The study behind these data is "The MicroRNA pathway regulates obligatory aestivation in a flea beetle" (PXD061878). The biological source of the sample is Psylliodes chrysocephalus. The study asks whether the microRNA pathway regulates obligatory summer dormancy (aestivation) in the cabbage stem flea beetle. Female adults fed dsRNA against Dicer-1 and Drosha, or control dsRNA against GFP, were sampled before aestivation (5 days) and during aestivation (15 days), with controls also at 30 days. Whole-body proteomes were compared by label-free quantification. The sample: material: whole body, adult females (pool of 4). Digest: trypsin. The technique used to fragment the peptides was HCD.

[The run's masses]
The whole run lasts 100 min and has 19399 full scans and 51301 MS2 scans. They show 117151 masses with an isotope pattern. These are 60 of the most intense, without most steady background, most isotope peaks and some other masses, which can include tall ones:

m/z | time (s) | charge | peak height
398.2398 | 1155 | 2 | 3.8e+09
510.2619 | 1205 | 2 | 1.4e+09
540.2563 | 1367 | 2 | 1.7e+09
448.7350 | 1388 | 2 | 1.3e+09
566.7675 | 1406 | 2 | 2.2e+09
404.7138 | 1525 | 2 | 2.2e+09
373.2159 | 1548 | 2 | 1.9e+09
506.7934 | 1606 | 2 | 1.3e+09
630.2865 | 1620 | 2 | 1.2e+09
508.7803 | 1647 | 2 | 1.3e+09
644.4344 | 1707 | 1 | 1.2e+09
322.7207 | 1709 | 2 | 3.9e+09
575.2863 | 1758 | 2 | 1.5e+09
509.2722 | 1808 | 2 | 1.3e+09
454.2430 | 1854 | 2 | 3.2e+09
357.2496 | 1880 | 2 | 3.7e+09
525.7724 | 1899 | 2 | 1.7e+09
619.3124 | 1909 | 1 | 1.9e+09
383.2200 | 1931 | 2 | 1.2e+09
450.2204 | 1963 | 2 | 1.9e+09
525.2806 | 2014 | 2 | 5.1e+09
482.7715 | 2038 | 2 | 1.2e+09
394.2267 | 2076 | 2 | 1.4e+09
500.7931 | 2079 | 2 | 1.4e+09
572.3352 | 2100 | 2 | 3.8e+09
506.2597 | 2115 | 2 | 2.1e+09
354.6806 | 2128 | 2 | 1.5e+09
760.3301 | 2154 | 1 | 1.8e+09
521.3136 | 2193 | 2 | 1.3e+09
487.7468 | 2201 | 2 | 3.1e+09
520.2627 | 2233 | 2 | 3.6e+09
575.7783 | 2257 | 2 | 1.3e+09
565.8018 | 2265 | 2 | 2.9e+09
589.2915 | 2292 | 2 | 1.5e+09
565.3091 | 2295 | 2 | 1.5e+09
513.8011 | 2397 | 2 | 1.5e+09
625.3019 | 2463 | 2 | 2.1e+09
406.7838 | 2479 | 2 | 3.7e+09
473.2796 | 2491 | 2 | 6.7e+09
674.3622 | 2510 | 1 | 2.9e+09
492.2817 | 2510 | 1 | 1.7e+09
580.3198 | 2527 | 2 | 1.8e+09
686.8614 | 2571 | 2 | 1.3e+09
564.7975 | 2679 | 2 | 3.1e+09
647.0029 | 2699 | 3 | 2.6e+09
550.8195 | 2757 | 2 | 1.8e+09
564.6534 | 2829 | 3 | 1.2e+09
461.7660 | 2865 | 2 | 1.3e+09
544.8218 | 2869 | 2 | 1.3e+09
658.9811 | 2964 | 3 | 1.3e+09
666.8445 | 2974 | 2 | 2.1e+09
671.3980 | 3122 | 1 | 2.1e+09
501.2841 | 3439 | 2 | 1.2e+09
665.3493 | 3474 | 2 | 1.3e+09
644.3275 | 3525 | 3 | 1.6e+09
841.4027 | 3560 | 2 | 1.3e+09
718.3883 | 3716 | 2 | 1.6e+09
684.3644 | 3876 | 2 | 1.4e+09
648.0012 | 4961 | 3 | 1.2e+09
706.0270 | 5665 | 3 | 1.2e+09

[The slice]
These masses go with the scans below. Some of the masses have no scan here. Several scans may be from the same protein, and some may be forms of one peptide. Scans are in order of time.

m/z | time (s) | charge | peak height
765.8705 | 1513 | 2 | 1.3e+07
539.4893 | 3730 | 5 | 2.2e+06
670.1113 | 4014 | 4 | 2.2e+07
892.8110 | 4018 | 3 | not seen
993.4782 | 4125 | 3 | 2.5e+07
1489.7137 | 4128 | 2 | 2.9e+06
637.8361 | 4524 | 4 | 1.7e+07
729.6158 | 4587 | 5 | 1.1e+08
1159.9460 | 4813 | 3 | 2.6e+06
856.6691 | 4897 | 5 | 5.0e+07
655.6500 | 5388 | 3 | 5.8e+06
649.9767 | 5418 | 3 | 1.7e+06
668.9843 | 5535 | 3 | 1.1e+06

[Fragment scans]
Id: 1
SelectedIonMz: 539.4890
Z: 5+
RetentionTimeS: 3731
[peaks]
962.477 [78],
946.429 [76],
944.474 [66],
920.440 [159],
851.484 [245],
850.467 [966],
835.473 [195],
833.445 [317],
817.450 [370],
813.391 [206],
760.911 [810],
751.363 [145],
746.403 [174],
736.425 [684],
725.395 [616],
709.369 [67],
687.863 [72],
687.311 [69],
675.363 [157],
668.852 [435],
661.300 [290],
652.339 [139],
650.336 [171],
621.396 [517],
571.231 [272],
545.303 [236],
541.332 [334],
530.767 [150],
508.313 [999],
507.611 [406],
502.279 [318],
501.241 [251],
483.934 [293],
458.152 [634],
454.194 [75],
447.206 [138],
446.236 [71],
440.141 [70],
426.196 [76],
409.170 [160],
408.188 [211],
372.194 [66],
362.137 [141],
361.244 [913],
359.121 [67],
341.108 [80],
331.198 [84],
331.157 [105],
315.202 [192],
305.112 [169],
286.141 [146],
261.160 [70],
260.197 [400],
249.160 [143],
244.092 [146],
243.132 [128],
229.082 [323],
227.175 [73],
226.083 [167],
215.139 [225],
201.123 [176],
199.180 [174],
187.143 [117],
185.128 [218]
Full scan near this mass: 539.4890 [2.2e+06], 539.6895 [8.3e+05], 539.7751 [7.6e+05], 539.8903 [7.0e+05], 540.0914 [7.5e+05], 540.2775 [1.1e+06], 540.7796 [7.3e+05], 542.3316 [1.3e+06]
Interpreted peaks: 668.852 -> y12 2+, 446.236 -> y12 3+, 725.395 -> y13 2+, 483.934 -> y13 3+, 760.911 -> y14 2+, 507.611 -> y14 3+, 817.450 -> y15 2+, 545.303 -> y15 3+, 447.206 -> b3, 661.300 -> b5, 946.429 -> b8, 226.083 -> int(EGG-H2O), 244.092 -> int(EGG), 286.141 -> int(IDG), 362.137 -> int(M[+15.9949]VD)
Top hit: IWM[+15.9949]VDIDGLLALERPEGGLEGHKK via the M+1 peak (0.90)
Source protein: Malic enzyme (PSYICH_LOCUS2611, A0A9P0CCI7)

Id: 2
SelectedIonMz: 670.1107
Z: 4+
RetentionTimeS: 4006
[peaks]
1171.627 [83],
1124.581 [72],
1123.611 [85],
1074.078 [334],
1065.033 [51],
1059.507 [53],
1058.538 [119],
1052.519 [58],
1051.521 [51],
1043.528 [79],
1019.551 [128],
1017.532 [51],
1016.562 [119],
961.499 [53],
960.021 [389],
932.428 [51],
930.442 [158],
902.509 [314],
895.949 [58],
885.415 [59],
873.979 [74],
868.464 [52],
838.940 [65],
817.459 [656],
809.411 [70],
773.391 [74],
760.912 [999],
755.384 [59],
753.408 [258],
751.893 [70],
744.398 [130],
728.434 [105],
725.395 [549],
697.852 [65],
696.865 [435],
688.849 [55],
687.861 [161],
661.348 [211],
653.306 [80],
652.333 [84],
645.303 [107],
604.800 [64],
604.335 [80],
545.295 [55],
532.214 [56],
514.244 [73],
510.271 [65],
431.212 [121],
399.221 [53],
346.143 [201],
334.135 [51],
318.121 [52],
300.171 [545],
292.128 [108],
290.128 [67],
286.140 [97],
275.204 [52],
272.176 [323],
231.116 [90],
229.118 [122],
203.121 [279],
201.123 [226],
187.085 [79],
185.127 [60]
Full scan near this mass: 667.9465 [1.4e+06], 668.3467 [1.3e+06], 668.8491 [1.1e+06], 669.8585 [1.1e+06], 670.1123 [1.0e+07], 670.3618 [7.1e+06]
Interpreted peaks: 275.204 -> y2, 604.335 -> y11 2+, 725.395 -> y13 2+, 760.912 -> y14 2+, 817.459 -> y15 2+, 902.509 -> y17 2+, 960.021 -> y18 2+, 1016.562 -> y19 2+, 1074.078 -> y20 2+, 1123.611 -> y21 2+, 300.171 -> b2, 431.212 -> b3, 645.303 -> b5, 930.442 -> b8, 1043.528 -> b9, 1124.581 -> b21-NH3 2+, 272.176 -> a2, 185.127 -> int(LA), 201.123 -> int(DI-CO), 203.121 -> int(MV-CO), 229.118 -> int(DI), 231.116 -> int(MV), 286.140 -> int(IDG), 346.143 -> int(MVD), 399.221 -> int(IDGL)
Top hit: IWMVDIDGLLALERPEGGLEGHKK via the M+1 peak (0.99)
Source protein: Malic enzyme (PSYICH_LOCUS2611, A0A9P0CCI7)

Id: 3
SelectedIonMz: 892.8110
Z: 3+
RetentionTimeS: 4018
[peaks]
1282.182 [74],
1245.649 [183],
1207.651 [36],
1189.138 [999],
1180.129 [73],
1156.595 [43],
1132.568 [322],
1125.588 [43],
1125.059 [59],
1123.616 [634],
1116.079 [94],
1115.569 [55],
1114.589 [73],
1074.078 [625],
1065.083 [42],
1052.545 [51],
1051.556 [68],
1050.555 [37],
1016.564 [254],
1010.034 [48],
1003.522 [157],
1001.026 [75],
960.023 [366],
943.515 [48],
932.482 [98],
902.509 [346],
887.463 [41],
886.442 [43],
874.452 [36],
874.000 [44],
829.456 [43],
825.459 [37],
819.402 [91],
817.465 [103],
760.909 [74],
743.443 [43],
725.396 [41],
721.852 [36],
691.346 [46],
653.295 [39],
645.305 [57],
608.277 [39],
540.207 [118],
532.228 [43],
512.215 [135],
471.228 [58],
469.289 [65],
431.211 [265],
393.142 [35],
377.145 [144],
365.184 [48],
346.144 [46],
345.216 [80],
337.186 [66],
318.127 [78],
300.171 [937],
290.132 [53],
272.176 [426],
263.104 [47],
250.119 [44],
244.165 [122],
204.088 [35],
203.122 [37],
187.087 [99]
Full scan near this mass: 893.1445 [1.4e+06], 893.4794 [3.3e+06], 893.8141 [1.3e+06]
Interpreted peaks: 469.289 -> y4, 825.459 -> y8, 1051.556 -> y10, 1207.651 -> y11, 725.396 -> y13 2+, 760.909 -> y14 2+, 817.465 -> y15 2+, 874.000 -> y16 2+, 902.509 -> y17 2+, 960.023 -> y18 2+, 1016.564 -> y19 2+, 1074.078 -> y20 2+, 1123.616 -> y21 2+, 1189.138 -> y22 2+, 1282.182 -> y23 2+, 300.171 -> b2, 431.211 -> b3, 645.305 -> b5, 1156.595 -> b10, 1065.083 -> y20-H2O 2+, 1180.129 -> y22-H2O 2+, 272.176 -> a2, 290.132 -> int(WM-CO), 318.127 -> int(WM), 346.144 -> int(MVD)
Top hit: IWMVDIDGLLALERPEGGLEGHKK (0.99)
Source protein: Malic enzyme (PSYICH_LOCUS2611, A0A9P0CCI7)

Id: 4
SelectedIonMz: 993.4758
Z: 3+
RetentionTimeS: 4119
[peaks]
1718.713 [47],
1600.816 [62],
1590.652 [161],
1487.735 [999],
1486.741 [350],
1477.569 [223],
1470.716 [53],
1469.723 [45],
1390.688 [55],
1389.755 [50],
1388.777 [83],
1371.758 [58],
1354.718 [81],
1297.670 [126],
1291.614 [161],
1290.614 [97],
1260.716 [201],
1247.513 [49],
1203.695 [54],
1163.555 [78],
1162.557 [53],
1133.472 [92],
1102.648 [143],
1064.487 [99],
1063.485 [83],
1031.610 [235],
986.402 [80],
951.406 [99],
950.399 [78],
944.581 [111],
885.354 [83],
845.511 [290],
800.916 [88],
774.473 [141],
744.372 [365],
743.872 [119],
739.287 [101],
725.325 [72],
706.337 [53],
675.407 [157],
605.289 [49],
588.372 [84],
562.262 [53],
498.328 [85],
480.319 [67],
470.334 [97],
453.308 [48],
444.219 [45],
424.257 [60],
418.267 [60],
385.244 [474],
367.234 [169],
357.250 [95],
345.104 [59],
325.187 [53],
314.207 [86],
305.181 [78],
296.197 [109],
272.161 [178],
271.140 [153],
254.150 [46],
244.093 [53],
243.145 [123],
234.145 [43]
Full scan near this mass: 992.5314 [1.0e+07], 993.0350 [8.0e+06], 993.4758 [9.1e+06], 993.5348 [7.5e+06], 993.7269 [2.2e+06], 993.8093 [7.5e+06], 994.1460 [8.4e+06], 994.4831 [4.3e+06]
Interpreted peaks: 234.145 -> y2, 305.181 -> y3, 418.267 -> y4, 588.372 -> y6, 675.407 -> y7, 774.473 -> y8, 845.511 -> y9, 944.581 -> y10, 1031.610 -> y11, 1102.648 -> y12, 1203.695 -> y13, 1260.716 -> y14, 1388.777 -> y15, 562.262 -> b4, 725.325 -> b5, 885.354 -> b6, 986.402 -> b7, 1133.472 -> b8, 1247.513 -> b9, 1477.569 -> b11, 739.287 -> b11 2+, 1590.652 -> b12, 1718.713 -> b13, 1371.758 -> y15-NH3, 254.150 -> int(LAS-H2O), 272.161 -> int(LAS), 345.104 -> int(NDD)
Top hit: FREEYC[+57.0215]TFNDDIQGTASVAVSGLLASK (0.99)
Source protein: Malic enzyme (PSYICH_LOCUS2611, A0A9P0CCI7)
Further peaks fit a co-eluting peptide: ISLALPVGAVINC[+57.0215]ADNTGAK (2+), giving 314.207 -> b3, 385.244 -> b4, 498.328 -> b5, 605.289 -> y6, 950.399 -> y9, 1063.485 -> y10, 1162.557 -> y11, 1290.614 -> y13, 1486.741 -> y15

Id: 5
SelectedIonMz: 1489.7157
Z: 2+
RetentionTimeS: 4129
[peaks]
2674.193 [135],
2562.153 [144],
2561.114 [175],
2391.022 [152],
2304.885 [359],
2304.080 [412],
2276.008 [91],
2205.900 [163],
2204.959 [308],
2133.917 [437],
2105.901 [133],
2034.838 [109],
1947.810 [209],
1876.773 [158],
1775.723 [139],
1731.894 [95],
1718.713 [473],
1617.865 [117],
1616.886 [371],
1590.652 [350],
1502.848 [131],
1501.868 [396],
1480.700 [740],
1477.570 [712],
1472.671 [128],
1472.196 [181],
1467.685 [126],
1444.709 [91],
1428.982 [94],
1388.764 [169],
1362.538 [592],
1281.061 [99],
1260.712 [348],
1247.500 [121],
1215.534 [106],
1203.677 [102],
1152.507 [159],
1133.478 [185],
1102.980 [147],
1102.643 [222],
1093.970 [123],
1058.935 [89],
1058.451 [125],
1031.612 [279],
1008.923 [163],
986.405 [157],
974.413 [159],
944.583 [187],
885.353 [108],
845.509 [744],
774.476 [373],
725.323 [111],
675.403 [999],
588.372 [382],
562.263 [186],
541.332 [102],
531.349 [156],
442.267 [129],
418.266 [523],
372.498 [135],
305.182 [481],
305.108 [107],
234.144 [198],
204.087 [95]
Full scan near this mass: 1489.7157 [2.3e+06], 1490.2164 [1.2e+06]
The same neutral mass as scan 4, in a different charge state and at about the same time. Recurring here: scan 4's y8, y9, y10, y11, y12, y13, y14 and y15.
Interpreted peaks: 234.144 -> y2, 305.182 -> y3, 418.266 -> y4, 531.349 -> y5, 588.372 -> y6, 675.403 -> y7, 774.476 -> y8, 845.509 -> y9, 944.583 -> y10, 1031.612 -> y11, 1102.643 -> y12, 1203.677 -> y13, 1260.712 -> y14, 1388.764 -> y15, 1501.868 -> y16, 1616.886 -> y17, 1731.894 -> y18, 562.263 -> b4, 725.323 -> b5, 885.353 -> b6, 986.405 -> b7, 1133.478 -> b8, 1247.500 -> b9, 1362.538 -> b10, 1477.570 -> b11, 1590.652 -> b12, 1718.713 -> b13, 1775.723 -> b14, 1876.773 -> b15, 1947.810 -> b16, 974.413 -> b16 2+, 2034.838 -> b17, 2133.917 -> b18, 2204.959 -> b19, 1102.980 -> b19 2+, 1152.507 -> b20 2+, 2391.022 -> b21, 1008.923 -> b17-H2O 2+, 1058.451 -> b18-H2O 2+, 1058.935 -> b18-NH3 2+, 1093.970 -> b19-H2O 2+, 1215.534 -> b22-H2O 2+, 1480.700 -> precursor-H2O 2+
Top hit: FREEYC[+57.0215]TFNDDIQGTASVAVSGLLASK (0.99)
Source protein: Malic enzyme (PSYICH_LOCUS2611, A0A9P0CCI7)

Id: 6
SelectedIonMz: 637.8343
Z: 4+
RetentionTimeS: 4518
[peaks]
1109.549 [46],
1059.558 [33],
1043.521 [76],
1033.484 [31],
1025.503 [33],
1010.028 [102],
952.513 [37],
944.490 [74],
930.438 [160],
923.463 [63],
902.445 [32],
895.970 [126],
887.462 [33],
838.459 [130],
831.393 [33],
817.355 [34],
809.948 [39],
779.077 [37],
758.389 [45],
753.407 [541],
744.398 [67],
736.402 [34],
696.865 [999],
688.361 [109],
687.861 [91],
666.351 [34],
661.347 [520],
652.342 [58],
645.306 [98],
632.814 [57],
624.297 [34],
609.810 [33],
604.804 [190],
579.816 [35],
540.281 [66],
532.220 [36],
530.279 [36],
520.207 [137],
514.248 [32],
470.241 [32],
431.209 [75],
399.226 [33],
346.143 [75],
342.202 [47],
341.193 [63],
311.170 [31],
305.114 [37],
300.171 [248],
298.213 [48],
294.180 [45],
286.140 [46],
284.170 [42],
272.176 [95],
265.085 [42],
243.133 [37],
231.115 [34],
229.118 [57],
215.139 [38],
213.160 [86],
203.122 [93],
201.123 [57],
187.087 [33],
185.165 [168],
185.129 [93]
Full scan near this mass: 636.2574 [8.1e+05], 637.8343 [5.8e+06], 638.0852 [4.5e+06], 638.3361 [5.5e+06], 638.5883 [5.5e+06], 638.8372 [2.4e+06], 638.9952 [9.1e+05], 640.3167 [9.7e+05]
Compared with scan 3, the neutral mass is about 128.10 Da lighter. The peaks in common include that scan's b2, b3 and b5. Moved by the same mass, divided by the ion's charge: that scan's y4 to 341.193 (y3 here), y10 to 923.463 (y9 here), y13 2+ to 661.347 (y12 2+ here), y14 2+ to 696.865 (y13 2+ here), y15 2+ to 753.407 (y14 2+ here).
Interpreted peaks: 284.170 -> y2, 341.193 -> y3, 923.463 -> y9, 540.281 -> y10 2+, 604.804 -> y11 2+, 661.347 -> y12 2+, 696.865 -> y13 2+, 753.407 -> y14 2+, 809.948 -> y15 2+, 838.459 -> y16 2+, 895.970 -> y17 2+, 952.513 -> y18 2+, 1010.028 -> y19 2+, 1059.558 -> y20 2+, 300.171 -> b2, 431.209 -> b3, 530.279 -> b4, 645.306 -> b5, 758.389 -> b6, 930.438 -> b8, 1043.521 -> b9, 652.342 -> y12-H2O 2+, 687.861 -> y13-H2O 2+, 744.398 -> y14-H2O 2+, 887.462 -> y17-NH3 2+, 1025.503 -> b9-H2O, 272.176 -> a2, 902.445 -> a8, 185.129 -> int(LA), 201.123 -> int(DI-CO), 203.122 -> int(MV-CO), 215.139 -> int(LE-CO), 229.118 -> int(DI), 231.115 -> int(MV), 243.133 -> int(LE), 286.140 -> int(IDG), 298.213 -> int(LLA), 346.143 -> int(MVD), 399.226 -> int(IDGL), 532.220 -> int(WMVD), 688.361 -> y13-H2O 2+ iso1
Top hit: IWMVDIDGLLALERPEGGLEGHK (0.99)
Source protein: Malic enzyme (PSYICH_LOCUS2611, A0A9P0CCI7)

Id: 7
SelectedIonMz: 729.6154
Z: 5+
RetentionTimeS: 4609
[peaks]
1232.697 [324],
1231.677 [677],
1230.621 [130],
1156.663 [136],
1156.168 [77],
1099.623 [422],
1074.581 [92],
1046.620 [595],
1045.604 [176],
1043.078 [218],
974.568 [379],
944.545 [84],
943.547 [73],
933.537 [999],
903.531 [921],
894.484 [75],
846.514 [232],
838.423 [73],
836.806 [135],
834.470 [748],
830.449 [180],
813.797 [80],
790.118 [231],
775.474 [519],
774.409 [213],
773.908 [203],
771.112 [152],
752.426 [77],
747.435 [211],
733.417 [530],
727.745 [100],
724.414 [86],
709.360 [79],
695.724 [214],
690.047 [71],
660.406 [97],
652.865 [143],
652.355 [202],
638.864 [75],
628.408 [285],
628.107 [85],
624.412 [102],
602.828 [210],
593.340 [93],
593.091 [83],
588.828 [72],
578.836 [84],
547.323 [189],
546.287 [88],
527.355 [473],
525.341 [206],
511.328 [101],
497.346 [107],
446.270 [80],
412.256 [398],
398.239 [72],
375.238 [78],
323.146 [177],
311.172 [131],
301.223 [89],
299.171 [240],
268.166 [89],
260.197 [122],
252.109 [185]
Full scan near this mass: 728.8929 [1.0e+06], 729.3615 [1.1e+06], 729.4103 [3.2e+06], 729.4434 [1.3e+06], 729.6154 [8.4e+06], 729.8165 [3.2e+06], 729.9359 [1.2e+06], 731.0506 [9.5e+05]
Interpreted peaks: 260.197 -> y2, 527.355 -> y5, 628.408 -> y6, 775.474 -> y7, 846.514 -> y8, 903.531 -> y9, 974.568 -> y10, 1045.604 -> y11, 252.109 -> b2, 323.146 -> b3, 546.287 -> b10 2+, 602.828 -> b11 2+, 652.355 -> b12 2+, 773.908 -> b14 2+, 830.449 -> b15 2+, 1043.078 -> b19 2+, 695.724 -> b19 3+, 1099.623 -> b20 2+, 733.417 -> b20 3+, 1156.168 -> b21 2+, 771.112 -> b21 3+, 790.118 -> b22 3+, 813.797 -> b23 3+, 593.340 -> y13-H2O 2+, 268.166 -> int(PAV), 398.239 -> int(AIVN), 774.409 -> b14 2+ iso1, 1156.663 -> b21 2+ iso1
Top hit: NHAPIKDFPAIVNEIKPSILIGASAAAGAFTPAVLK via the M+2 peak (0.99)
Source protein: Malic enzyme (PSYICH_LOCUS2611, A0A9P0CCI7)

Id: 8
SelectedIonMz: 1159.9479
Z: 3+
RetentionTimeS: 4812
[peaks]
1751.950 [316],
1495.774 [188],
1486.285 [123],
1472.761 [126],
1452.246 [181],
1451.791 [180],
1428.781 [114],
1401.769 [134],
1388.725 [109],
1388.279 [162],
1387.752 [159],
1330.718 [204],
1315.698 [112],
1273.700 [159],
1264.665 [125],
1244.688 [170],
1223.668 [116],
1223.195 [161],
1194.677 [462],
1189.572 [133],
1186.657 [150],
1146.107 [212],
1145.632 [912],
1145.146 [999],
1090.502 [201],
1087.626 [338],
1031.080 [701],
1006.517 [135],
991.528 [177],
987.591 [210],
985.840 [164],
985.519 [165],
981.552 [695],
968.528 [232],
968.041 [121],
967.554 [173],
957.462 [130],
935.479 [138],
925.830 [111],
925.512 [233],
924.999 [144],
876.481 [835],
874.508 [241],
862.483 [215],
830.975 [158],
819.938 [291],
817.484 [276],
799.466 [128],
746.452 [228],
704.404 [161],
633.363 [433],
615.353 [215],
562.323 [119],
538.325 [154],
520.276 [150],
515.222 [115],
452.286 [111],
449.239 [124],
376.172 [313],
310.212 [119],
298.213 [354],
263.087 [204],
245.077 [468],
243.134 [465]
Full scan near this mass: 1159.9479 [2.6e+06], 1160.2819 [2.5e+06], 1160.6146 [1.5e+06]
Interpreted peaks: 263.087 -> y2, 376.172 -> y3, 1090.502 -> y10, 1189.572 -> y11, 298.213 -> b3, 562.323 -> b5, 633.363 -> b6, 746.452 -> b7, 817.484 -> b8, 874.508 -> b9, 987.591 -> b10, 819.938 -> b15 2+, 1751.950 -> b16, 876.481 -> b16 2+, 924.999 -> b17 2+, 981.552 -> b18 2+, 1031.080 -> b19 2+, 1087.626 -> b20 2+, 1145.146 -> b21 2+, 1194.677 -> b22 2+, 1223.195 -> b23 2+, 1273.700 -> b24 2+, 1330.718 -> b25 2+, 1387.752 -> b26 2+, 1451.791 -> b27 2+, 245.077 -> y2-H2O, 615.353 -> b6-H2O, 799.466 -> b8-H2O, 1486.285 -> b28-H2O 2+, 243.134 -> int(LE), 310.212 -> int(PIV), 449.239 -> int(ALYT), 538.325 -> int(PIVLD)
Top hit: LALYTALAGIKPHEC[+57.0215]LPIVLDVGTNNQSLLED (0.99)
Source protein: Malic enzyme (PSYICH_LOCUS2611, A0A9P0CCI7)

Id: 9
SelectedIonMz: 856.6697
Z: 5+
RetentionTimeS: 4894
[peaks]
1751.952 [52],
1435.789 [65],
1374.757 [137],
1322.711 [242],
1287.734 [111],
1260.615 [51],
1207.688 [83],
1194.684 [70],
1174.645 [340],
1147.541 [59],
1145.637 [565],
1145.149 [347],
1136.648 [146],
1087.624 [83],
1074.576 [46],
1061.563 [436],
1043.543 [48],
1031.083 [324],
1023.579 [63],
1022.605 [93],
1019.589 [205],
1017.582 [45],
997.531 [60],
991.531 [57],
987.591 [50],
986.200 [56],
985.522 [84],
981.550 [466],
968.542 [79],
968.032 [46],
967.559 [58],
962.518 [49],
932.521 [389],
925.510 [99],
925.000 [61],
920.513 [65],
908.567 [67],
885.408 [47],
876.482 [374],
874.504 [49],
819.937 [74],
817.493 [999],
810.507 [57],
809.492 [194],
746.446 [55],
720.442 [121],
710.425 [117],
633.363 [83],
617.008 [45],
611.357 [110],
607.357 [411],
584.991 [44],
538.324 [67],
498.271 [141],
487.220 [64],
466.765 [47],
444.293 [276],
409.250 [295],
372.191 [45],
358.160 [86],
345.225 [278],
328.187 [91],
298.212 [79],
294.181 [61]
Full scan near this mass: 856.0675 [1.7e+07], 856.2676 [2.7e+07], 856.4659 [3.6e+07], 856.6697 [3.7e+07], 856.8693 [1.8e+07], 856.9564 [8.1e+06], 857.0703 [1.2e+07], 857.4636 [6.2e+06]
Interpreted peaks: 345.225 -> y3, 444.293 -> y4, 607.357 -> y5, 720.442 -> y6, 409.250 -> y7 2+, 932.521 -> y8, 466.765 -> y8 2+, 1061.563 -> y9, 1174.645 -> y10, 1287.734 -> y11, 1374.757 -> y12, 298.212 -> b3, 633.363 -> b6, 746.446 -> b7, 874.504 -> b9, 987.591 -> b10, 819.937 -> b15 2+, 1751.952 -> b16, 876.482 -> b16 2+, 925.000 -> b17 2+, 617.008 -> b17 3+, 981.550 -> b18 2+, 1031.083 -> b19 2+, 1087.624 -> b20 2+, 1145.149 -> b21 2+, 1194.684 -> b22 2+, 925.510 -> b26 3+, 1043.543 -> y9-H2O, 985.522 -> y18-H2O 2+, 328.187 -> int(VLD), 358.160 -> int(LED), 538.324 -> int(PIVLD)
Top hit: LALYTALAGIKPHEC[+57.0215]LPIVLDVGTNNQSLLEDPLYVGLR via the M+3 peak (0.90)
Source protein: Malic enzyme (PSYICH_LOCUS2611, A0A9P0CCI7)

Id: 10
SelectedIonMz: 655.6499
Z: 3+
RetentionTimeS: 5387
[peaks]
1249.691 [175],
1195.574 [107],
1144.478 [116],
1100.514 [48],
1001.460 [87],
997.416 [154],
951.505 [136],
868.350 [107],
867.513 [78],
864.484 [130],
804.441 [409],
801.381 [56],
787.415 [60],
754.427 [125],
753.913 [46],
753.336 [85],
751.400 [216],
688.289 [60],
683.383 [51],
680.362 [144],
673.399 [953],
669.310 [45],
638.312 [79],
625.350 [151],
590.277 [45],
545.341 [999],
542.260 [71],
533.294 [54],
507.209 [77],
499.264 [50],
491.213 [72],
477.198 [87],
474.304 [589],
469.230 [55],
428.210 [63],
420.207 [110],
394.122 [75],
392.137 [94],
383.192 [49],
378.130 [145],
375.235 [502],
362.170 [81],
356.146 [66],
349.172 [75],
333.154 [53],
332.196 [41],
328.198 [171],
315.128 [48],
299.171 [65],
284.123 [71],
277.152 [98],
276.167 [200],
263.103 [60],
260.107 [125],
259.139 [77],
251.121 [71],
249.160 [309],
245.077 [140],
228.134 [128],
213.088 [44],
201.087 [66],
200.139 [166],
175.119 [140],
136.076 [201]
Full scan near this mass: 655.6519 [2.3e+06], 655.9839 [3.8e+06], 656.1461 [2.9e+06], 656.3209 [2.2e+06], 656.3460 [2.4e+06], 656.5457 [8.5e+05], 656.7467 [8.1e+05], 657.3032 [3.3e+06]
Interpreted peaks: 175.119 -> y1, 276.167 -> y2, 375.235 -> y3, 474.304 -> y4, 545.341 -> y5, 673.399 -> y6, 277.152 -> b2, 507.209 -> b4, 997.416 -> b8, 1144.478 -> b9, 328.198 -> y6-H2O 2+, 249.160 -> a2, 245.077 -> int(DE), 263.103 -> int(DF), 299.171 -> int(QAV), 362.170 -> int(DFV), 378.130 -> int(DDF), 394.122 -> int(YDD), 477.198 -> int(DDFV), 491.213 -> int(FVDE), 136.076 -> Y immonium
Top hit: LYDDFVDEFM[+15.9949]QAVVTR via the M+1 peak (0.90)
Source protein: Malic enzyme (PSYICH_LOCUS2611, A0A9P0CCI7)

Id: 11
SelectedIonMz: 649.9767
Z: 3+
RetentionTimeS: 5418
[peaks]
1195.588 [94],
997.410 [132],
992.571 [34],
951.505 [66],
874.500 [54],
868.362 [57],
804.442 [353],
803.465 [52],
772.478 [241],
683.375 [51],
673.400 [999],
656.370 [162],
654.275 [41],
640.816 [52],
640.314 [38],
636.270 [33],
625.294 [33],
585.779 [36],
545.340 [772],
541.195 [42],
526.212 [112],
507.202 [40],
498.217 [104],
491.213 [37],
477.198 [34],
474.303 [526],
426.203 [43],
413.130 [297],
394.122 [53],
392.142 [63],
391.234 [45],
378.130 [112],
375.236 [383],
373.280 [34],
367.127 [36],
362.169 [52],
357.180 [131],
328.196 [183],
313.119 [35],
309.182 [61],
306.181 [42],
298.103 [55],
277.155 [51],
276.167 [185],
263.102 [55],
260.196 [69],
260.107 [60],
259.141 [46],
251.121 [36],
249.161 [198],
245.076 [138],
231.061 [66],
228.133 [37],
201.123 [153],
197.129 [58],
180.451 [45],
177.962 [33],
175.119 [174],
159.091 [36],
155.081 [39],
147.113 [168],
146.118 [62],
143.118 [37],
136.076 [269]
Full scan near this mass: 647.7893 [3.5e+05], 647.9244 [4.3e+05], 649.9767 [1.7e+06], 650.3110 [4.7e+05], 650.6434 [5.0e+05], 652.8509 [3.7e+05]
Interpreted peaks: 175.119 -> y1, 276.167 -> y2, 375.236 -> y3, 474.303 -> y4, 545.340 -> y5, 673.400 -> y6, 804.442 -> y7, 951.505 -> y8, 1195.588 -> y10, 277.155 -> b2, 507.202 -> b4, 654.275 -> b5, 868.362 -> b7, 997.410 -> b8, 656.370 -> y6-NH3, 328.196 -> y6-H2O 2+, 259.141 -> b2-H2O, 636.270 -> b5-H2O, 249.161 -> a2, 201.123 -> int(VT), 231.061 -> int(DD), 245.076 -> int(DE), 260.107 -> int(MQ), 263.102 -> int(DF), 362.169 -> int(DFV), 378.130 -> int(DDF), 392.142 -> int(DEF), 394.122 -> int(YDD), 477.198 -> int(DDFV), 491.213 -> int(FVDE), 541.195 -> int(YDDF), 136.076 -> Y immonium
Top hit: LYDDFVDEFMQAVVTR (0.99)
Source protein: Malic enzyme (PSYICH_LOCUS2611, A0A9P0CCI7)

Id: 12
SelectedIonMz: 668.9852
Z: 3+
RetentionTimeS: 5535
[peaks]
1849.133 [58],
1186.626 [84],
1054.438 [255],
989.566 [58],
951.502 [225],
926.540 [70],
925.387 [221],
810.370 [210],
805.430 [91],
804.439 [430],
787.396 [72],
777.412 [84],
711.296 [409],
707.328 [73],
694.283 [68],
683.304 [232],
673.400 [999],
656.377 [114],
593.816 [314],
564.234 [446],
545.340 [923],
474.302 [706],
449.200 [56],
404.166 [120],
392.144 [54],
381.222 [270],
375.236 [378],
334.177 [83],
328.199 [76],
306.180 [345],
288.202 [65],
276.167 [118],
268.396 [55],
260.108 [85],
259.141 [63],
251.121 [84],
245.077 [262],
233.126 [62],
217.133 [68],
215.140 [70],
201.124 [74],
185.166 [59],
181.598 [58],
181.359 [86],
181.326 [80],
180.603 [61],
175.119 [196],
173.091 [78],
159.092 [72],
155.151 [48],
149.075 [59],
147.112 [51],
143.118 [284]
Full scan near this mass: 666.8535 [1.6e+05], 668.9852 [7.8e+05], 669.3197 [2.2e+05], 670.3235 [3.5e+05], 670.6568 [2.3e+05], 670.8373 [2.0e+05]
Against scan 11, the neutral mass is about 57.03 Da heavier. Shared peaks include that scan's y1, y2, y3, y4, y5, y6, y7 and y8. Shifted by that mass: that scan's b2 to 334.177, b4 to 564.234, b5 to 711.296, b7 to 925.387, b8 to 1054.438.
Interpreted peaks: 175.119 -> y1, 276.167 -> y2, 375.236 -> y3, 474.302 -> y4, 545.340 -> y5, 673.400 -> y6, 804.439 -> y7, 951.502 -> y8, 334.177 -> b2, 449.200 -> b3, 564.234 -> b4, 711.296 -> b5, 810.370 -> b6, 925.387 -> b7, 1054.438 -> b8, 259.141 -> y2-NH3, 656.377 -> y6-NH3, 328.199 -> y6-H2O 2+, 143.118 -> a1, 306.180 -> a2, 683.304 -> a5, 201.124 -> int(VT), 245.077 -> int(DE), 260.108 -> int(MQ), 392.144 -> int(DEF)
Top hit: [+57.0215]-LYDDFVDEFMQAVVTR (0.75)
Source protein: Malic enzyme (PSYICH_LOCUS2611, A0A9P0CCI7), if the peptide is right

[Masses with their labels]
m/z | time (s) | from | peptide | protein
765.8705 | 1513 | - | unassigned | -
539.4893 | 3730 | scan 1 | IWM[+15.9949]VDIDGLLALERPEGGLEGHKK via the M+1 peak | Malic enzyme (A0A9P0CCI7)
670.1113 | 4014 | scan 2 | IWMVDIDGLLALERPEGGLEGHKK via the M+1 peak | Malic enzyme (A0A9P0CCI7)
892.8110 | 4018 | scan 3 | IWMVDIDGLLALERPEGGLEGHKK | Malic enzyme (A0A9P0CCI7)
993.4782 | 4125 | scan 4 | FREEYC[+57.0215]TFNDDIQGTASVAVSGLLASK | Malic enzyme (A0A9P0CCI7)
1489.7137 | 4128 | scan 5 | FREEYC[+57.0215]TFNDDIQGTASVAVSGLLASK | Malic enzyme (A0A9P0CCI7)
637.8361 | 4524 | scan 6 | IWMVDIDGLLALERPEGGLEGHK | Malic enzyme (A0A9P0CCI7)
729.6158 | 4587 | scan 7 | NHAPIKDFPAIVNEIKPSILIGASAAAGAFTPAVLK via the M+2 peak | Malic enzyme (A0A9P0CCI7)
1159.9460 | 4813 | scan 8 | LALYTALAGIKPHEC[+57.0215]LPIVLDVGTNNQSLLED | Malic enzyme (A0A9P0CCI7)
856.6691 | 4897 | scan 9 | LALYTALAGIKPHEC[+57.0215]LPIVLDVGTNNQSLLEDPLYVGLR via the M+3 peak | Malic enzyme (A0A9P0CCI7)
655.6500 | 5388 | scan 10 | LYDDFVDEFM[+15.9949]QAVVTR via the M+1 peak | Malic enzyme (A0A9P0CCI7)
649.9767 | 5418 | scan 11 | LYDDFVDEFMQAVVTR | Malic enzyme (A0A9P0CCI7)
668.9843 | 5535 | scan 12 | [+57.0215]-LYDDFVDEFMQAVVTR (uncertain) | Malic enzyme (A0A9P0CCI7), if the peptide is right

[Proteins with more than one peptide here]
- Scans 1, 2, 3, 4, 5, 6, 7, 8, 9, 10 and 11: 7 peptides of Malic enzyme (PSYICH_LOCUS2611, A0A9P0CCI7). These scans cover residues 209-247, 255-270, 294-320, 366-389 and 394-429 of its 613 residues. Scan 12 may belong here too.